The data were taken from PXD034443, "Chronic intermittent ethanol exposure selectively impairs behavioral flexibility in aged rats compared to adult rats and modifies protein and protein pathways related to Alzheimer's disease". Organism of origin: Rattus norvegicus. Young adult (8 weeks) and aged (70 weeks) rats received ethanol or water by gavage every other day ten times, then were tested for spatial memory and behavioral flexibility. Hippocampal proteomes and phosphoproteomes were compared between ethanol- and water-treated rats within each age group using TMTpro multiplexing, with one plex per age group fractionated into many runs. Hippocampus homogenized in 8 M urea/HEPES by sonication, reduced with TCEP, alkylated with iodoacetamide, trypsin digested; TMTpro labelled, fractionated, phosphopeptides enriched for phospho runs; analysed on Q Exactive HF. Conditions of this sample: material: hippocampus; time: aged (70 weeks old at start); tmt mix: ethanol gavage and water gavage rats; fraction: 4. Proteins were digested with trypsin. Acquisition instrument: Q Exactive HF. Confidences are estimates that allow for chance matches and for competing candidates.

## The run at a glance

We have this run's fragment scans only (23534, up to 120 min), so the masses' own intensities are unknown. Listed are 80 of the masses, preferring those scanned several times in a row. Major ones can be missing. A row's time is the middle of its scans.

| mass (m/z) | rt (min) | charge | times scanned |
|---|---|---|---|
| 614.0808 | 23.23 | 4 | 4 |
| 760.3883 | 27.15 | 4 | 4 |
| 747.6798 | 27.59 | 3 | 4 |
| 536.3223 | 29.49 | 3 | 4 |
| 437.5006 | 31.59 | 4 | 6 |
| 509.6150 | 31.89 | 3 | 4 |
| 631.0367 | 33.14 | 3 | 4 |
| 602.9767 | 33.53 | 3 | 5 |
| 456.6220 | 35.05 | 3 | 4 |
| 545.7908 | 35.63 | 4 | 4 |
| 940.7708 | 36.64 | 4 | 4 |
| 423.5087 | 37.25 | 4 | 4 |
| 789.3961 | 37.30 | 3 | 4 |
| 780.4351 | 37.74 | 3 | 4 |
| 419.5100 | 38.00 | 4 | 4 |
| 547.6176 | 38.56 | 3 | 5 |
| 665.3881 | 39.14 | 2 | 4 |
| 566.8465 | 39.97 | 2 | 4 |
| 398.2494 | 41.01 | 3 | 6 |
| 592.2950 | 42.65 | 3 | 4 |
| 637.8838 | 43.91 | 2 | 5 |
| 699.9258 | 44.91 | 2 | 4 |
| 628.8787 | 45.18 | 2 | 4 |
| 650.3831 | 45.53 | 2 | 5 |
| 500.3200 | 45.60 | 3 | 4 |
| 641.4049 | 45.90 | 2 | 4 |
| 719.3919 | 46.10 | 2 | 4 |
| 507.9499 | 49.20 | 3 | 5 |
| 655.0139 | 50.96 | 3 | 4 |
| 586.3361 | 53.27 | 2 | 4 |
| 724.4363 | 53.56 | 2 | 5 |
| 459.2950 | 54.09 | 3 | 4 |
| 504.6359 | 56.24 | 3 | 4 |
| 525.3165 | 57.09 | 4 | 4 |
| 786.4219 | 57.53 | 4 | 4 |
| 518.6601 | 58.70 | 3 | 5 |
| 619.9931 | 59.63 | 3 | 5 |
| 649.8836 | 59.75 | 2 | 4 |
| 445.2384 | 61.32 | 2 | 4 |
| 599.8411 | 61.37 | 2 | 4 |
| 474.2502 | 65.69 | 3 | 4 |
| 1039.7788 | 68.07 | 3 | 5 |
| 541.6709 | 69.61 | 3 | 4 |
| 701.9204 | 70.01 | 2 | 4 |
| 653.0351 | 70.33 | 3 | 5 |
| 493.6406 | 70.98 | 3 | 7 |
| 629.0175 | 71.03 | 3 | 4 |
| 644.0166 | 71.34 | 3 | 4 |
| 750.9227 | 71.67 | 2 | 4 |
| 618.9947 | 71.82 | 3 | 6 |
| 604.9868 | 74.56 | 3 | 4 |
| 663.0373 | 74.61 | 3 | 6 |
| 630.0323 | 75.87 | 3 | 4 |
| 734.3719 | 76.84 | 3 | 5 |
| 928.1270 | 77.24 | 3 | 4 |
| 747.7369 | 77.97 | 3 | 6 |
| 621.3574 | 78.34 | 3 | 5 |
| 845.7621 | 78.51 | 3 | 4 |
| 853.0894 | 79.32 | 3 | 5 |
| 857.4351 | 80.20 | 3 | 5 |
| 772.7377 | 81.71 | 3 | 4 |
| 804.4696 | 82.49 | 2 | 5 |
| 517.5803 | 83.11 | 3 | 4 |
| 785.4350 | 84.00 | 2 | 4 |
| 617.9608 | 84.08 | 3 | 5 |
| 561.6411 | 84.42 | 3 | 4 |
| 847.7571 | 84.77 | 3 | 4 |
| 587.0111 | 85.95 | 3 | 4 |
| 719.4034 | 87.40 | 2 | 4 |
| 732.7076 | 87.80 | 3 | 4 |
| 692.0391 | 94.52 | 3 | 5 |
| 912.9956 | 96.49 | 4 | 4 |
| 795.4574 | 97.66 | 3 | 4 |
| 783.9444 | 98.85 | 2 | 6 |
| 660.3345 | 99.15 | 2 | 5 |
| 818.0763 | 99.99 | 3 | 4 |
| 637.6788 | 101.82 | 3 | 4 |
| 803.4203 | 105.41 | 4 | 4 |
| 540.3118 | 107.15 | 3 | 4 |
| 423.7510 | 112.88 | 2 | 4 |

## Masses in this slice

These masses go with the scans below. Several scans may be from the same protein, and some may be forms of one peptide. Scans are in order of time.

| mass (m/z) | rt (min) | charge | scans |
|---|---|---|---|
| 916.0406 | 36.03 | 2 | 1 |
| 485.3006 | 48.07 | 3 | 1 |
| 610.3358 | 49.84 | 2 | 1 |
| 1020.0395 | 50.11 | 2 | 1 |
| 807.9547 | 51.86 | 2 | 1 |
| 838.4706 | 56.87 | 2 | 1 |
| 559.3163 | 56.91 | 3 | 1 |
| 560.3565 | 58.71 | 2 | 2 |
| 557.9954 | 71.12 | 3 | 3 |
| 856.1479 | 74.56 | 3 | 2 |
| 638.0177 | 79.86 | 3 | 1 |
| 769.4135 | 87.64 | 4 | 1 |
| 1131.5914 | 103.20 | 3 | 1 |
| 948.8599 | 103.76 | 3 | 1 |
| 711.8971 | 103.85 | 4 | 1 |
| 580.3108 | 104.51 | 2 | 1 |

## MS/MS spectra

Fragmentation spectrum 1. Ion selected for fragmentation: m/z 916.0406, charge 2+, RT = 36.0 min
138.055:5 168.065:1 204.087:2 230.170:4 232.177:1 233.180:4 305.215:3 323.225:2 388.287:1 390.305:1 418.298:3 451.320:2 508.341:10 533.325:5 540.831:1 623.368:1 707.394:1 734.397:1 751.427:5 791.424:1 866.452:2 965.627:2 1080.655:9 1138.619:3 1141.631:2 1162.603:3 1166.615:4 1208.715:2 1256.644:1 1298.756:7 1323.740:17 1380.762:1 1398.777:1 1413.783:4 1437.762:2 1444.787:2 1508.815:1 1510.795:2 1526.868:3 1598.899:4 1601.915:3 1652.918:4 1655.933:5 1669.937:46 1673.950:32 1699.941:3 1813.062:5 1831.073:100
First choice: [TMTpro]-IDK[TMTpro]DQDGK[TMTpro] [0.99]
Source protein: Microtubule-actin cross-linking factor 1 (Macf1, D3ZHV2)
What each peak is:
- intact tag, 305.215
- a1, 390.305
- b1, 418.298
- y1, 451.320
- y2, 508.341
- b2, 533.325
- b4^2+, 540.831
- y3, 623.368
- y7^2+, 707.394
- y4-NH3, 734.397
- y4, 751.427
- int. DK[TMTpro]DQ, 791.424
- y5, 866.452
- b3, 965.627
- b4, 1080.655
- b5, 1208.715
- y6, 1298.756
- b6, 1323.740
- b7, 1380.762
- y7, 1413.783
- precursor, 1831.073

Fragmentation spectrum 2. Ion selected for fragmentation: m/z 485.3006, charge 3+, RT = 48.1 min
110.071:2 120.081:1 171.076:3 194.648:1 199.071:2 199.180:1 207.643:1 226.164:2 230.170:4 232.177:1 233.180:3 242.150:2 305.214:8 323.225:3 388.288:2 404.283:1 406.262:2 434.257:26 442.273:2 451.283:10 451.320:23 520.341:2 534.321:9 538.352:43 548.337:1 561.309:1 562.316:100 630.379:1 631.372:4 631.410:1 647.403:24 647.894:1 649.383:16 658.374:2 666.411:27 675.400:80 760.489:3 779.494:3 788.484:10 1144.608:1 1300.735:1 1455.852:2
First choice: [TMTpro]-EQLIQSK[TMTpro] [0.99]
Source protein: Microtubule-actin cross-linking factor 1 (Macf1, D3ZHV2)
What each peak is:
- y1^2+, 226.164
- int. QL, 242.150
- intact tag, 305.214
- a1, 406.262
- b1, 434.257
- y1, 451.320
- y2-H2O, 520.341
- a2, 534.321
- y2, 538.352
- b2, 562.316
- a3, 647.403
- y3-NH3, 649.383
- b3-NH3, 658.374
- y3, 666.411
- b3, 675.400
- a4, 760.489
- y4, 779.494
- b4, 788.484

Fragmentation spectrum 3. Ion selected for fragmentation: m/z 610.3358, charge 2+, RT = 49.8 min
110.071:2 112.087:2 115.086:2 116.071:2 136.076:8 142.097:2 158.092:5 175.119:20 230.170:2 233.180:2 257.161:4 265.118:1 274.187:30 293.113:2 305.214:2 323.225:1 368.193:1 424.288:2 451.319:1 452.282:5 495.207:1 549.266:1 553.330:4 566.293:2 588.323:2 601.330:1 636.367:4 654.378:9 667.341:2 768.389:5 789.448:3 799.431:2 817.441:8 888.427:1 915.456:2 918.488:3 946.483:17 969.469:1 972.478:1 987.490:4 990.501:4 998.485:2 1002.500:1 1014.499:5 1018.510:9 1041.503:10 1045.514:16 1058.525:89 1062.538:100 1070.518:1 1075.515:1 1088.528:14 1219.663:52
First choice: [TMTpro]-FTTYEVR [0.99]
Source protein: RCG36369, isoform CRA_b (rCG_36369, A6IQ98)
What each peak is:
- R-NH3 immonium, 112.087
- Y immonium, 136.076
- y1-NH3, 158.092
- y1, 175.119
- y2-NH3, 257.161
- y2, 274.187
- intact tag, 305.214
- a1, 424.288
- b1, 452.282
- int. TTYE, 495.207
- y4-NH3, 549.266
- b2, 553.330
- y4, 566.293
- precursor-H2O^2+, 601.330
- b3-H2O, 636.367
- b3, 654.378
- y5, 667.341
- y6, 768.389
- a4, 789.448
- b4-H2O, 799.431
- b4, 817.441
- a5, 918.488
- b5, 946.483
- precursor, 1219.663

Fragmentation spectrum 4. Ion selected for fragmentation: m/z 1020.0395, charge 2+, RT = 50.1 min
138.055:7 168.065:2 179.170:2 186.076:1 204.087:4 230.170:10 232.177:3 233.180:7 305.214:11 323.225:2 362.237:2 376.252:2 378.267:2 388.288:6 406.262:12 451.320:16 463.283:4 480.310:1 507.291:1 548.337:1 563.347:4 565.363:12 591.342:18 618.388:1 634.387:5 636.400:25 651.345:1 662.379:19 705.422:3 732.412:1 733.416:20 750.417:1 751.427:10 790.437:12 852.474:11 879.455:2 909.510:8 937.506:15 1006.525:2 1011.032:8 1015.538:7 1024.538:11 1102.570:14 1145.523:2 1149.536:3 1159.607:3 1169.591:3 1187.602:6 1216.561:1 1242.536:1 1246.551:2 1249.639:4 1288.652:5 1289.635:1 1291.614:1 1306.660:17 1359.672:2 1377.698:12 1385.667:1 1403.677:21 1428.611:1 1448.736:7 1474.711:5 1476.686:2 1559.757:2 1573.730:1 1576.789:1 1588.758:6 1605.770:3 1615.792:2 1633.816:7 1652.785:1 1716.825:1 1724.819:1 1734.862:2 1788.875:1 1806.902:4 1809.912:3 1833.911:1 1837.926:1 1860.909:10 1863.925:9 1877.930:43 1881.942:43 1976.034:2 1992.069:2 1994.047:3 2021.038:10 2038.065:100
First choice: [TMTpro]-TGQAAGFSYTDANK[TMTpro] [0.99]
Source protein: Cytochrome c, somatic (Cycs, P62898)
What each peak is:
- intact tag, 305.214
- a1, 378.267
- b1, 406.262
- y1, 451.320
- b2, 463.283
- y2-NH3, 548.337
- a3, 563.347
- y2, 565.363
- b3, 591.342
- y3-H2O, 618.388
- a4, 634.387
- y3, 636.400
- b4, 662.379
- a5, 705.422
- b5, 733.416
- y4, 751.427
- b6, 790.437
- y5, 852.474
- a7, 909.510
- b7, 937.506
- b8-H2O, 1006.525
- precursor-H2O^2+, 1011.032
- y6, 1015.538
- b8, 1024.538
- y7, 1102.570
- a9, 1159.607
- b9-H2O, 1169.591
- b9, 1187.602
- y8, 1249.639
- b10, 1288.652
- y9-NH3, 1289.635
- y9, 1306.660
- y10, 1377.698
- b11-H2O, 1385.667
- b11, 1403.677
- y11, 1448.736
- b12, 1474.711
- y12-NH3, 1559.757
- y12, 1576.789
- b13, 1588.758
- y13-H2O, 1615.792
- y13, 1633.816

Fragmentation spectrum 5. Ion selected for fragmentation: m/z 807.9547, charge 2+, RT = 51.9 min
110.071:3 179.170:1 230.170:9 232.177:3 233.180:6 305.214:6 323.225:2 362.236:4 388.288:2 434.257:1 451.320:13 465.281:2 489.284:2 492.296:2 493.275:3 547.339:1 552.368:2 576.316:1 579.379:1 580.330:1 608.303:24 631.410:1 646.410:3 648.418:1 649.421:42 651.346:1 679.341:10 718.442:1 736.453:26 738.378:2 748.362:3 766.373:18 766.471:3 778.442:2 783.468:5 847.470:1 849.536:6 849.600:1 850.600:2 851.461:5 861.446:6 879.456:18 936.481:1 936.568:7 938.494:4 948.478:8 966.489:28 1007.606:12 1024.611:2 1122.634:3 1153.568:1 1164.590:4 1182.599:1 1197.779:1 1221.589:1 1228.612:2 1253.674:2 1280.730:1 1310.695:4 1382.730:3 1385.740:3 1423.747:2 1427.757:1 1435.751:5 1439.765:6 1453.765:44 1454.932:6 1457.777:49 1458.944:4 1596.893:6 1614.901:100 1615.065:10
First choice: [TMTpro]-GMDASLSPTK[TMTpro] [0.99]
Source protein: Microtubule-actin cross-linking factor 1 (Macf1, D3ZHV2)
What each peak is:
- intact tag, 305.214
- b1, 362.236
- y1, 451.320
- a2, 465.281
- b2, 493.275
- y2, 552.368
- b3, 608.303
- y3-H2O, 631.410
- y3, 649.421
- a4, 651.346
- b4, 679.341
- y4-H2O, 718.442
- y4, 736.453
- a5, 738.378
- b5-H2O, 748.362
- b5, 766.373
- y5, 849.536
- a6, 851.461
- b6-H2O, 861.446
- b6, 879.456
- y6, 936.568
- a7, 938.494
- b7-H2O, 948.478
- b7, 966.489
- y7, 1007.606
- y8, 1122.634
- b9, 1164.590
- y9, 1253.674
- precursor, 1614.901

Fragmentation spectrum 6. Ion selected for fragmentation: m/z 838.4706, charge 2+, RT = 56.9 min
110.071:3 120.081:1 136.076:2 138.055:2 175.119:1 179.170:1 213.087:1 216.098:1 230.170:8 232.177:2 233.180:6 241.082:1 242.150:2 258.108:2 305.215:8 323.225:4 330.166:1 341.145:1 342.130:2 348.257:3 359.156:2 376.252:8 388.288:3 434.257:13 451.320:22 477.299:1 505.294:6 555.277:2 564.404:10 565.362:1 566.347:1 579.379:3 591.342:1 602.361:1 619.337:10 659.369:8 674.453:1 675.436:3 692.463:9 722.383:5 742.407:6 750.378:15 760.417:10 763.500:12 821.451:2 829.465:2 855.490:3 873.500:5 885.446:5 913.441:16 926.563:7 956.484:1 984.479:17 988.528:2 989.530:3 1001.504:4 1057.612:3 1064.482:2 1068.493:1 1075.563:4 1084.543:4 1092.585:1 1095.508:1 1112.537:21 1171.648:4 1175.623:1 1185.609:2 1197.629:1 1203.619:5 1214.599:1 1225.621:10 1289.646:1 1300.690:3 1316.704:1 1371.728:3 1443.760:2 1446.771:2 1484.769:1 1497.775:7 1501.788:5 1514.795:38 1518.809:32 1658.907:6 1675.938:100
First choice: [TMTpro]-AENMYAQIK[TMTpro] [0.99]
Source protein: Microtubule-actin cross-linking factor 1 (Macf1, D3ZHV2)
What each peak is:
- Y immonium, 136.076
- intact tag, 305.215
- a1, 348.257
- b1, 376.252
- y1, 451.320
- a2, 477.299
- b2, 505.294
- y2, 564.404
- a3, 591.342
- b3, 619.337
- y3-H2O, 674.453
- y3-NH3, 675.436
- y3, 692.463
- a4, 722.383
- b4, 750.378
- y4, 763.500
- precursor-H2O^2+, 829.465
- a5, 885.446
- b5, 913.441
- y5, 926.563
- a6, 956.484
- b6, 984.479
- y6, 1057.612
- a7, 1084.543
- b7-NH3, 1095.508
- b7, 1112.537
- y7, 1171.648
- a8, 1197.629
- b8, 1225.621
- y8, 1300.690
- precursor, 1675.938

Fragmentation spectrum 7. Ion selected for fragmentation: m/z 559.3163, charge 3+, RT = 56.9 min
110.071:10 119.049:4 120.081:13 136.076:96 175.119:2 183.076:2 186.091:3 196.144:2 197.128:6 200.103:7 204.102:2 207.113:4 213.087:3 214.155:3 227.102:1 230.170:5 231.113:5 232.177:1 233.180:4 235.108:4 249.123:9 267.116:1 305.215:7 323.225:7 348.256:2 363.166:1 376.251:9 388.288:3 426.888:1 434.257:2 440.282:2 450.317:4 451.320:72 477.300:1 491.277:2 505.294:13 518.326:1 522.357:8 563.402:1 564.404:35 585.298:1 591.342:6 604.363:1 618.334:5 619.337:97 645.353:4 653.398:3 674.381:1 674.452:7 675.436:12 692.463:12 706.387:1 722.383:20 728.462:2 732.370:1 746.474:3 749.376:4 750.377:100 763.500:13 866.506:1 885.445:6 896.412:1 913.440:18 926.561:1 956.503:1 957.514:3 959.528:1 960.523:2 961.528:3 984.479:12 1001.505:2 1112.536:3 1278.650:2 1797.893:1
Same neutral mass as scan 6, in a different charge state and at about the same time. Shared peaks include that scan's b5, b6, b7, y1, y2, y3, y4 and y5.
First choice: [TMTpro]-AENMYAQIK[TMTpro] [0.99]
Source protein: Microtubule-actin cross-linking factor 1 (Macf1, D3ZHV2)
What each peak is:
- Y immonium, 136.076
- int. AQ, 200.103
- int. YA-CO, 207.113
- int. YA, 235.108
- intact tag, 305.215
- a1, 348.256
- int. YAQ, 363.166
- b1, 376.251
- y1, 451.320
- a2, 477.300
- b2, 505.294
- y2, 564.404
- a3, 591.342
- b3, 619.337
- y3-H2O, 674.452
- y3-NH3, 675.436
- y3, 692.463
- a4, 722.383
- b4-H2O, 732.370
- y4-NH3, 746.474
- b4, 750.377
- y4, 763.500
- a5, 885.445
- b5-NH3, 896.412
- b5, 913.440
- y5, 926.561
- b6, 984.479
- b7, 1112.536

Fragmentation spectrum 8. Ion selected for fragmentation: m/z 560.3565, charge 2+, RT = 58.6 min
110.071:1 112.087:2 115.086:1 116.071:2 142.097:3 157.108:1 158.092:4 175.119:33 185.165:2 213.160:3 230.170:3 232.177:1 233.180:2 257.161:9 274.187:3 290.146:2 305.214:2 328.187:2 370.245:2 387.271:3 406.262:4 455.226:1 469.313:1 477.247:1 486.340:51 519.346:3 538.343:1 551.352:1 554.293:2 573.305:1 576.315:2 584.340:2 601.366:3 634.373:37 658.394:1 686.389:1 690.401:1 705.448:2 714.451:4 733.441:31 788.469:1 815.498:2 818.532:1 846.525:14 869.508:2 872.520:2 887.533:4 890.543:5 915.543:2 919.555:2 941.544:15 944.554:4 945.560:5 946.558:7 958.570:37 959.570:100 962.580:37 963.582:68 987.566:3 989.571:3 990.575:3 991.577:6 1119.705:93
First choice: [TMTpro]-TIDVIVR [0.99]
Source protein: Microtubule-actin cross-linking factor 1 (Macf1, D3ZHV2)
What each peak is:
- R-NH3 immonium, 112.087
- y1-H2O, 157.108
- y1-NH3, 158.092
- y1, 175.119
- y2-NH3, 257.161
- y2, 274.187
- intact tag, 305.214
- int. IDV, 328.187
- y3-NH3, 370.245
- y3, 387.271
- b1, 406.262
- y4-NH3, 469.313
- y4, 486.340
- b2, 519.346
- precursor-H2O^2+, 551.352
- y5-NH3, 584.340
- y5, 601.366
- b3, 634.373
- a4, 705.448
- y6, 714.451
- b4, 733.441
- a5, 818.532
- b5, 846.525
- precursor, 1119.705

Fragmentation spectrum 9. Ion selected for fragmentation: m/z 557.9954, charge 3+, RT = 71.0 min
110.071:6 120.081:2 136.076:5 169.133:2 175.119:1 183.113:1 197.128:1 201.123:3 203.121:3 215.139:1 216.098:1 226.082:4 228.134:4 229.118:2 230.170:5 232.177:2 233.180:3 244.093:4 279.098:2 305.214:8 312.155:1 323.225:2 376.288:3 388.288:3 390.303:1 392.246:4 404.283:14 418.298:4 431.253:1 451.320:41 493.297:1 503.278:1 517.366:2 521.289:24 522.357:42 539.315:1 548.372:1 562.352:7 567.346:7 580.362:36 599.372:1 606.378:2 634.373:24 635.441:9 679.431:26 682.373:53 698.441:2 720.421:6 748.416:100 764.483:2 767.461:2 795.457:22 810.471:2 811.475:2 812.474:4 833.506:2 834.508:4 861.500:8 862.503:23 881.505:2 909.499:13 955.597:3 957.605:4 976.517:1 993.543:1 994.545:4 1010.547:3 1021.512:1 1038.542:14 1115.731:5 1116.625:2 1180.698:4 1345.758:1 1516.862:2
First choice: [TMTpro]-SELNLMVEK[TMTpro] via the M+1 peak [0.99]
Source protein: Microtubule-actin cross-linking factor 1 (Macf1, D3ZHV2)
What each peak is:
- int. VE-CO, 201.123
- int. LN, 228.134
- int. VE, 229.118
- intact tag, 305.214
- b1, 392.246
- y1, 451.320
- a2, 493.297
- b2-H2O, 503.278
- b2, 521.289
- y2-H2O, 562.352
- y2, 580.362
- a3, 606.378
- b3, 634.373
- y3, 679.431
- a4, 720.421
- b4, 748.416
- y4, 810.471
- y4 isotope, 811.475
- a5, 833.506
- a5 isotope, 834.508
- b5, 861.500
- b5 isotope, 862.503

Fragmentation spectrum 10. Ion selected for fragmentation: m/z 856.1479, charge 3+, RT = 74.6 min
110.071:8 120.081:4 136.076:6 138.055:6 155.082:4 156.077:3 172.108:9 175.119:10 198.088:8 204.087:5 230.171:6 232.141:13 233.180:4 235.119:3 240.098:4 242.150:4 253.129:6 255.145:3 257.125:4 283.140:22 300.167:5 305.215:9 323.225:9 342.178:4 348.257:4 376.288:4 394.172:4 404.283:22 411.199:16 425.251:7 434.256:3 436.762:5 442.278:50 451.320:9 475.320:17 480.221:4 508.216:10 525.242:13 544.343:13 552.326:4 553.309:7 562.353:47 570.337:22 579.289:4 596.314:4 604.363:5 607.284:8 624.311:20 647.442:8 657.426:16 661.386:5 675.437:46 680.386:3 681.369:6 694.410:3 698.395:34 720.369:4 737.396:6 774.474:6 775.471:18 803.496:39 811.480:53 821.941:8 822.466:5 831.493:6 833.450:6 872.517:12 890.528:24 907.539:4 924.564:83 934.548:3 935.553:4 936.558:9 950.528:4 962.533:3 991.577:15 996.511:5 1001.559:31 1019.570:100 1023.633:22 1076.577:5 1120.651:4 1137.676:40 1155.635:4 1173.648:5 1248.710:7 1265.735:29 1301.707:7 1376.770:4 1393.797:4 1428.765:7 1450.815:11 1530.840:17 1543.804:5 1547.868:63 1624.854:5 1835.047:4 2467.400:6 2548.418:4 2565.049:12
First choice: [TMTpro]-VASIQSEPGQQNVLLQQPLGR [0.99]
Source protein: Unc-80 homolog, NALCN channel complex subunit (Unc80, D3ZXX3)
What each peak is:
- int. PG, 155.082
- y1, 175.119
- y2, 232.141
- int. IQ, 242.150
- int. QQ, 257.125
- int. PGQ, 283.140
- intact tag, 305.215
- int. QNV, 342.178
- a1, 376.288
- b1, 404.283
- int. PGQQ, 411.199
- y4-NH3, 425.251
- y4, 442.278
- b2, 475.320
- int. PGQQN, 525.242
- b3-H2O, 544.343
- y5-NH3, 553.309
- b3, 562.353
- y5, 570.337
- int. PGQQNV, 624.311
- a4, 647.442
- b4-H2O, 657.426
- b4, 675.437
- y6-NH3, 681.369
- y6, 698.395
- b5, 803.496
- y7, 811.480
- b6-H2O, 872.517
- b6, 890.528
- y8-NH3, 907.539
- y8, 924.564
- a7, 991.577
- b7-H2O, 1001.559
- b7, 1019.570
- y9, 1023.633
- y10-NH3, 1120.651
- y10, 1137.676
- b9-H2O, 1155.635
- b9, 1173.648
- y11-NH3, 1248.710
- y11, 1265.735
- b10, 1301.707
- y12-NH3, 1376.770
- y12, 1393.797
- y13, 1450.815
- y14-NH3, 1530.840
- b12, 1543.804
- y14, 1547.868
- b13-H2O, 1624.854

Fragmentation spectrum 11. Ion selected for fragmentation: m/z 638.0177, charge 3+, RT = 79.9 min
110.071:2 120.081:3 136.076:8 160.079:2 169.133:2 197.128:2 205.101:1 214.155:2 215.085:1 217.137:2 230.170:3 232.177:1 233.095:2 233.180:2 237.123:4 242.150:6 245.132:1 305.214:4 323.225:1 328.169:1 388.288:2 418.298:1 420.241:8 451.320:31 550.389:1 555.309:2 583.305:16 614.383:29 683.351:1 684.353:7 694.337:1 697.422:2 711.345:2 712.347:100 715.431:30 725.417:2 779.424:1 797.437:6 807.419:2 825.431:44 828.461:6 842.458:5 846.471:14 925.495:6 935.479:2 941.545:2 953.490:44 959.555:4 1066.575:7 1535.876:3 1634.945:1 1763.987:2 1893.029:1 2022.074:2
First choice: [TMTpro]-DYELQLMTYK[TMTpro] [0.99]
Source protein: Microtubule-actin cross-linking factor 1 (Macf1, D3ZHV2)
What each peak is:
- Y immonium, 136.076
- int. MT-CO, 205.101
- int. LQ-CO, 214.155
- int. MT-H2O, 215.085
- int. LM-CO, 217.137
- int. MT, 233.095
- int. LQ, 242.150
- int. LM, 245.132
- intact tag, 305.214
- b1, 420.241
- y1, 451.320
- a2, 555.309
- b2, 583.305
- y2, 614.383
- a3, 684.353
- b3-H2O, 694.337
- y3-H2O, 697.422
- b3, 712.347
- y3, 715.431
- a4, 797.437
- b4-H2O, 807.419
- b4, 825.431
- y4-H2O, 828.461
- y4, 846.471
- a5, 925.495
- b5-H2O, 935.479
- y5-H2O, 941.545
- b5, 953.490
- y5, 959.555
- b6, 1066.575

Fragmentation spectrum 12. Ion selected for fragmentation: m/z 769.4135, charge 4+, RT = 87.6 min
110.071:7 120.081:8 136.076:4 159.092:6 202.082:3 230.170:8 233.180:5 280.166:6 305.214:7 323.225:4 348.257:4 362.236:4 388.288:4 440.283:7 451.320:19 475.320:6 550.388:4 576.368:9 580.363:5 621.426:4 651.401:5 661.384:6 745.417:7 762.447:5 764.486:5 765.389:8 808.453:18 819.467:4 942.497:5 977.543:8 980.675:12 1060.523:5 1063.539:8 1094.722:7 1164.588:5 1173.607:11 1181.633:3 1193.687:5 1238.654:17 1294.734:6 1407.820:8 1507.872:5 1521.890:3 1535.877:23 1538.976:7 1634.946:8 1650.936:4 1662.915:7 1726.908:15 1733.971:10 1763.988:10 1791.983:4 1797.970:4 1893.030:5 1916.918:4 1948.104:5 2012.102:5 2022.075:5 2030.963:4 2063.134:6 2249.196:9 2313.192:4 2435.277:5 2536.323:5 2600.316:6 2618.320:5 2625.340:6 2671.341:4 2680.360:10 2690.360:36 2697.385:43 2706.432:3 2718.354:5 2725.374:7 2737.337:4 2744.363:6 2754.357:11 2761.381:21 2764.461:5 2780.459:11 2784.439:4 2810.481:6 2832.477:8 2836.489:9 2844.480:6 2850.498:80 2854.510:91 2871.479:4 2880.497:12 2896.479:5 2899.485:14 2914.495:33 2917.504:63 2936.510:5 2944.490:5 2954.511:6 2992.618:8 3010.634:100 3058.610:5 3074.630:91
First choice: [TMTpro]-GITWGEDTLM[Oxidation]EYLENPK[TMTpro]K[TMTpro] plus a sodium ion in place of a proton (+21.982 Da), site not determined [0.40]
Source protein: Cytochrome c, somatic (Cycs, P62898), if the peptide is right
What each peak is:
- Y immonium, 136.076
- W immonium, 159.092
- intact tag, 305.214
- b1, 362.236
- y1, 451.320
- b2, 475.320
- b3, 576.368
- b4, 762.447
- b5, 819.467
- y3, 980.675
- b7, 1063.539
- y4, 1094.722
- b8, 1164.588
- y8, 1650.936
- y9-CH4SO, 1733.971
- y9, 1797.970
- y10-H2O, 1893.030
- b14-CH4SO, 1916.918
- y11-CH4SO, 1948.104
- y11, 2012.102
- b15-CH4SO, 2030.963
- y12-CH4SO, 2063.134
- y14-CH4SO, 2249.196
- y14, 2313.192
- y15-CH4SO, 2435.277
- y16-CH4SO, 2536.323
- y16, 2600.316
- precursor, 3074.630

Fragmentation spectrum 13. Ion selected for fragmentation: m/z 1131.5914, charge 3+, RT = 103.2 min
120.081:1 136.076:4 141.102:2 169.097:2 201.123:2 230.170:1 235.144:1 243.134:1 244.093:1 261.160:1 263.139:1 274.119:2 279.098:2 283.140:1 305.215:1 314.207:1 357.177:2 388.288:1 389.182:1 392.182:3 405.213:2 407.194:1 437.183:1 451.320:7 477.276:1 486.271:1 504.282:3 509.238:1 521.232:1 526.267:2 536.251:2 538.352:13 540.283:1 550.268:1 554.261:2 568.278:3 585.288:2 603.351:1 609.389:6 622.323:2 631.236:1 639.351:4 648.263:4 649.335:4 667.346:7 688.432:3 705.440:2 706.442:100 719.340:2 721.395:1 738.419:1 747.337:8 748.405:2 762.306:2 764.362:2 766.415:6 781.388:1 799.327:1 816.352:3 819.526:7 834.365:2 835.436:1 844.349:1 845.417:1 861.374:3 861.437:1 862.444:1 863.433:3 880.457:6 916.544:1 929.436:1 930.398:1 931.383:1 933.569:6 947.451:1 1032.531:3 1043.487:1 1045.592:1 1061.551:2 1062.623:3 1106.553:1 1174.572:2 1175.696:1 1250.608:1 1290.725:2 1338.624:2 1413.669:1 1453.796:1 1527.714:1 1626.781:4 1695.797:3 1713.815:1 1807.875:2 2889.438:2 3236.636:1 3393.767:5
First choice: VYGSFLVNPESGYNVSLLYDLENLPASK[TMTpro] [0.99]
Source protein: Actin-related protein 2/3 complex subunit 2 (Arpc2, P85970)
What each peak is:
- F immonium, 120.081
- Y immonium, 136.076
- int. PA-CO, 141.102
- int. PA, 169.097
- int. SL, 201.123
- a2, 235.144
- int. LE, 243.134
- int. EN, 244.093
- int. FL, 261.160
- b2, 263.139
- int. YD, 279.098
- intact tag, 305.215
- int. SLL, 314.207
- int. LEN, 357.177
- b4-H2O, 389.182
- int. LYD, 392.182
- int. GSFL, 405.213
- b4, 407.194
- y1, 451.320
- a5, 526.267
- b5-H2O, 536.251
- y2, 538.352
- b5, 554.261
- y3, 609.389
- a6, 639.351
- int. PESGYN, 648.263
- b6-H2O, 649.335
- b6, 667.346
- y4-H2O, 688.432
- y4, 706.442
- a7, 738.419
- b7-H2O, 748.405
- b7, 766.415
- y5, 819.526
- b8-H2O, 862.444
- b8-NH3, 863.433
- b8, 880.457
- y6-NH3, 916.544
- y6, 933.569
- y7-NH3, 1045.592
- b10, 1106.553
- y8, 1175.696
- b12, 1250.608
- y9, 1290.725
- b13, 1413.669
- y10, 1453.796
- b14, 1527.714
- b15, 1626.781
- b16-H2O, 1695.797
- b16, 1713.815

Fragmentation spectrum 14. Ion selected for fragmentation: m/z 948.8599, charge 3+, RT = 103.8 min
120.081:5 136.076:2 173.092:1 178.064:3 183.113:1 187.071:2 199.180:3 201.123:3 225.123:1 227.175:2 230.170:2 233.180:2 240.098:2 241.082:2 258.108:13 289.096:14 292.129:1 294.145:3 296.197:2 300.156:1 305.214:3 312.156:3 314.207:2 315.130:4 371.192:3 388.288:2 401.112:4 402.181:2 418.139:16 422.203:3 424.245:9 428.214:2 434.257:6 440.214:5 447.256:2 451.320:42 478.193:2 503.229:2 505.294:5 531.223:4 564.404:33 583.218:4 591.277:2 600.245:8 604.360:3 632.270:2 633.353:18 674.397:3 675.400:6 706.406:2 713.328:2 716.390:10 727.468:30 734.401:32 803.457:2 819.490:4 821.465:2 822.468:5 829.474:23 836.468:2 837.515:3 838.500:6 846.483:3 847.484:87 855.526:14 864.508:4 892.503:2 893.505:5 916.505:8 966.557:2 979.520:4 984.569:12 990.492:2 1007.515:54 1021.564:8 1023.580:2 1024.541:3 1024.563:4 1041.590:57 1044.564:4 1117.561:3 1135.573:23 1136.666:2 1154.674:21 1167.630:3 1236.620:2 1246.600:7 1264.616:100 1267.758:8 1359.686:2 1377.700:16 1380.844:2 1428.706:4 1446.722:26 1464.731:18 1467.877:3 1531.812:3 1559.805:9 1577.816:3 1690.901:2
First choice: [TMTpro]-EAQTLC[Carbamidomethyl]QELSLLIGEQYLK[TMTpro] [0.99]
Source protein: Microtubule-actin cross-linking factor 1 (Macf1, D3ZHV2)
What each peak is:
- Y immonium, 136.076
- int. LS-H2O, 183.113
- int. GE, 187.071
- int. LL-CO, 199.180
- int. LS, 201.123
- int. LL, 227.175
- int. QE-H2O, 240.098
- int. QE, 258.108
- int. C[Carbamidomethyl]Q, 289.096
- int. QY, 292.129
- int. LSL-H2O, 296.197
- int. IGE, 300.156
- intact tag, 305.214
- int. LSL, 314.207
- int. GEQ, 315.130
- int. QEL, 371.192
- int. LC[Carbamidomethyl]Q, 402.181
- int. C[Carbamidomethyl]QE, 418.139
- int. IGEQ, 428.214
- b1, 434.257
- y1, 451.320
- int. GEQY, 478.193
- int. QTLC[Carbamidomethyl], 503.229
- b2, 505.294
- int. LC[Carbamidomethyl]QE, 531.223
- y2, 564.404
- b3, 633.353
- a4, 706.406
- b4-H2O, 716.390
- y3, 727.468
- b4, 734.401
- a5, 819.490
- b5-H2O, 829.474
- y4-H2O, 837.515
- y4-NH3, 838.500
- b5, 847.484
- y4, 855.526
- y5-H2O, 966.557
- a6, 979.520
- y5, 984.569
- b6-NH3, 990.492
- b6, 1007.515
- y6-H2O, 1023.580
- y6-NH3, 1024.563
- y6, 1041.590
- b7-H2O, 1117.561
- b7, 1135.573
- y7-H2O, 1136.666
- y7, 1154.674
- a8, 1236.620
- b8-H2O, 1246.600
- b8, 1264.616
- y8, 1267.758
- b9-H2O, 1359.686
- b9, 1377.700
- y9, 1380.844
- b10-H2O, 1446.722
- b10, 1464.731
- y10, 1467.877
- b11-H2O, 1559.805
- b11, 1577.816
- b12, 1690.901

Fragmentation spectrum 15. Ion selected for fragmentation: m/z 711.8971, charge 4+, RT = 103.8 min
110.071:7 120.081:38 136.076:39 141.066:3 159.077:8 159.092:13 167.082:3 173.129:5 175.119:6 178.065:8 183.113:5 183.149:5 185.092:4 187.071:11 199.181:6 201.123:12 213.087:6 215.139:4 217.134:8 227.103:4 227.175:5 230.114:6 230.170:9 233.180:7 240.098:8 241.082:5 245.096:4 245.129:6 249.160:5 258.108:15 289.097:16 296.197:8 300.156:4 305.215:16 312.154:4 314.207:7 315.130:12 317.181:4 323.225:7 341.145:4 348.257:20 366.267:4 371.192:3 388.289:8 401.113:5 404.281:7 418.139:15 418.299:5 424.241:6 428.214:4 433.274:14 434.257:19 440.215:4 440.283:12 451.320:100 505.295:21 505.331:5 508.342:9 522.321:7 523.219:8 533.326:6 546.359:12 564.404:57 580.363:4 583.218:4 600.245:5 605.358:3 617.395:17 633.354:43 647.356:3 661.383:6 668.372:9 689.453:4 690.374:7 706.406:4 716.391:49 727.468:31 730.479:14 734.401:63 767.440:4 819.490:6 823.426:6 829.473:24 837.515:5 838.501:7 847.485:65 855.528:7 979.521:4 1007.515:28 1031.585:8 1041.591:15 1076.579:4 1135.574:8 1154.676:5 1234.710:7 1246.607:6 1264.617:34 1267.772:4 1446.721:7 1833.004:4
Same neutral mass as scan 14, in a different charge state and at about the same time. The peaks in common include that scan's b7, b8, y1, y2, y3, y4, y6 and y7.
First choice: [TMTpro]-EAQTLC[Carbamidomethyl]QELSLLIGEQYLK[TMTpro] [0.99]
Source protein: Microtubule-actin cross-linking factor 1 (Macf1, D3ZHV2)
What each peak is:
- Y immonium, 136.076
- int. GE-CO, 159.077
- int. LS-CO, 173.129
- int. LS-H2O, 183.113
- int. GE, 187.071
- int. LL-CO, 199.181
- int. LS, 201.123
- int. TL, 215.139
- int. LL, 227.175
- int. QT, 230.114
- int. QE-H2O, 240.098
- int. QE, 258.108
- int. C[Carbamidomethyl]Q, 289.097
- int. LSL-H2O, 296.197
- int. IGE, 300.156
- intact tag, 305.215
- int. LSL, 314.207
- int. GEQ, 315.130
- int. QEL, 371.192
- int. C[Carbamidomethyl]QE, 418.139
- int. IGEQ, 428.214
- b1, 434.257
- y1, 451.320
- b2, 505.295
- y2, 564.404
- a3, 605.358
- b3, 633.354
- a4, 706.406
- b4-H2O, 716.391
- y3, 727.468
- b4, 734.401
- a5, 819.490
- b5-H2O, 829.473
- y4-H2O, 837.515
- y4-NH3, 838.501
- b5, 847.485
- y4, 855.528
- a6, 979.521
- b6, 1007.515
- y6, 1041.591
- b7, 1135.574
- y7, 1154.676
- b8-H2O, 1246.607
- b8, 1264.617
- b10-H2O, 1446.721

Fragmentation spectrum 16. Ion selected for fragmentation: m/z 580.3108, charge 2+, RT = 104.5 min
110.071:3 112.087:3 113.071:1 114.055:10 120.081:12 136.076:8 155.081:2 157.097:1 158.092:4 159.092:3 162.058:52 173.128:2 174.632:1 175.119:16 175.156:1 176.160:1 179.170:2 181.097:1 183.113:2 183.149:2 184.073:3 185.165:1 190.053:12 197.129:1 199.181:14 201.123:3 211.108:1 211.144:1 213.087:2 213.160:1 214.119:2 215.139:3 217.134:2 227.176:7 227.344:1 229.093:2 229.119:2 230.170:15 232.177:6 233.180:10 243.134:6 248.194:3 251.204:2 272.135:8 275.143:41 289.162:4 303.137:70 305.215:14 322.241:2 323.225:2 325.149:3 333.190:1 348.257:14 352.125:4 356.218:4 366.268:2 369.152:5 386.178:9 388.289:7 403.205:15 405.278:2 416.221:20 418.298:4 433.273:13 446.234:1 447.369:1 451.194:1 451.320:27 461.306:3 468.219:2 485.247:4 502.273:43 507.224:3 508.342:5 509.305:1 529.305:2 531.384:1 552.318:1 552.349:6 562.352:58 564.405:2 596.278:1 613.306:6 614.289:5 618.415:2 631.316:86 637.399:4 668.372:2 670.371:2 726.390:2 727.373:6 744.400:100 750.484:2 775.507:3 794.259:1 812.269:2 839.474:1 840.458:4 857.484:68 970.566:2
First choice: [Acetyl]-M[Oxidation]ILLEVNNR [0.99]
Source protein: Actin-related protein 2/3 complex subunit 2 (Arpc2, P85970)
What each peak is:
- R-NH3 immonium, 112.087
- y1-NH3, 158.092
- a1, 162.058
- y1, 175.119
- b1, 190.053
- int. IL-CO, 199.181
- int. EV-CO, 201.123
- int. EV-H2O, 211.108
- int. VN, 214.119
- int. LE-CO, 215.139
- int. IL, 227.176
- int. NN, 229.093
- int. EV, 229.119
- int. LE, 243.134
- y2-NH3, 272.135
- a2, 275.143
- y2, 289.162
- b2, 303.137
- int. LLE, 356.218
- y3-NH3, 386.178
- y3, 403.205
- b3, 416.221
- y4-NH3, 485.247
- y4, 502.273
- b4, 529.305
- y5-H2O, 613.306
- y5-NH3, 614.289
- y5, 631.316
- y6-H2O, 726.390
- y6-NH3, 727.373
- y6, 744.400
- y7-H2O, 839.474
- y7-NH3, 840.458
- y7, 857.484
- y8, 970.566

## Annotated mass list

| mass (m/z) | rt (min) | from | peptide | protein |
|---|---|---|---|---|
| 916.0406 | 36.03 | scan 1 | [TMTpro]-IDK[TMTpro]DQDGK[TMTpro] | Macf1 |
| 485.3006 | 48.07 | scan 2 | [TMTpro]-EQLIQSK[TMTpro] | Macf1 |
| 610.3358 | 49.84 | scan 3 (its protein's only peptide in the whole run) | [TMTpro]-FTTYEVR | RCG36369, isoform CRA_b (A6IQ98) (rests on one peptide) |
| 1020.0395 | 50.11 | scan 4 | [TMTpro]-TGQAAGFSYTDANK[TMTpro] | Cycs |
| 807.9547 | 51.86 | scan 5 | [TMTpro]-GMDASLSPTK[TMTpro] | Macf1 |
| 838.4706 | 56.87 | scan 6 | [TMTpro]-AENMYAQIK[TMTpro] | Macf1 |
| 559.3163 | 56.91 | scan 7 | [TMTpro]-AENMYAQIK[TMTpro] | Macf1 |
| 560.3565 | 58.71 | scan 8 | [TMTpro]-TIDVIVR | Macf1 |
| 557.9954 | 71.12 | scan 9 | [TMTpro]-SELNLMVEK[TMTpro] via the M+1 peak | Macf1 |
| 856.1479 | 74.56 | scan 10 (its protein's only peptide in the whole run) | [TMTpro]-VASIQSEPGQQNVLLQQPLGR | Unc80 (rests on one peptide) |
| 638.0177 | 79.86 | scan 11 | [TMTpro]-DYELQLMTYK[TMTpro] | Macf1 |
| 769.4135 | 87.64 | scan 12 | [TMTpro]-GITWGEDTLM[Oxidation]EYLENPK[TMTpro]K[TMTpro] + a sodium ion in place of a proton (+21.982 Da) (site open) (only a guess) | Cycs, if the peptide is right |
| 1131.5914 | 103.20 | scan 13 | VYGSFLVNPESGYNVSLLYDLENLPASK[TMTpro] | Arpc2 |
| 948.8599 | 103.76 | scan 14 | [TMTpro]-EAQTLC[Carbamidomethyl]QELSLLIGEQYLK[TMTpro] | Macf1 |
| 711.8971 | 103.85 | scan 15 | [TMTpro]-EAQTLC[Carbamidomethyl]QELSLLIGEQYLK[TMTpro] | Macf1 |
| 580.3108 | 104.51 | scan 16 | [Acetyl]-M[Oxidation]ILLEVNNR | Arpc2 |

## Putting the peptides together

- Scans 1, 2, 5, 6, 7, 8, 9, 11, 14 and 15: 8 peptides of Microtubule-actin cross-linking factor 1 (Macf1, D3ZHV2). These scans cover residues 836-842, 1133-1141, 1158-1164, 1349-1358, 2423-2432, 2680-2698, 3907-3915 and 5095-5102 of its 5430 residues.
- Scans 13 and 16: 2 peptides of Actin-related protein 2/3 complex subunit 2 (Arpc2, P85970). These scans cover residues 1-9 and 79-106 of its 300 residues.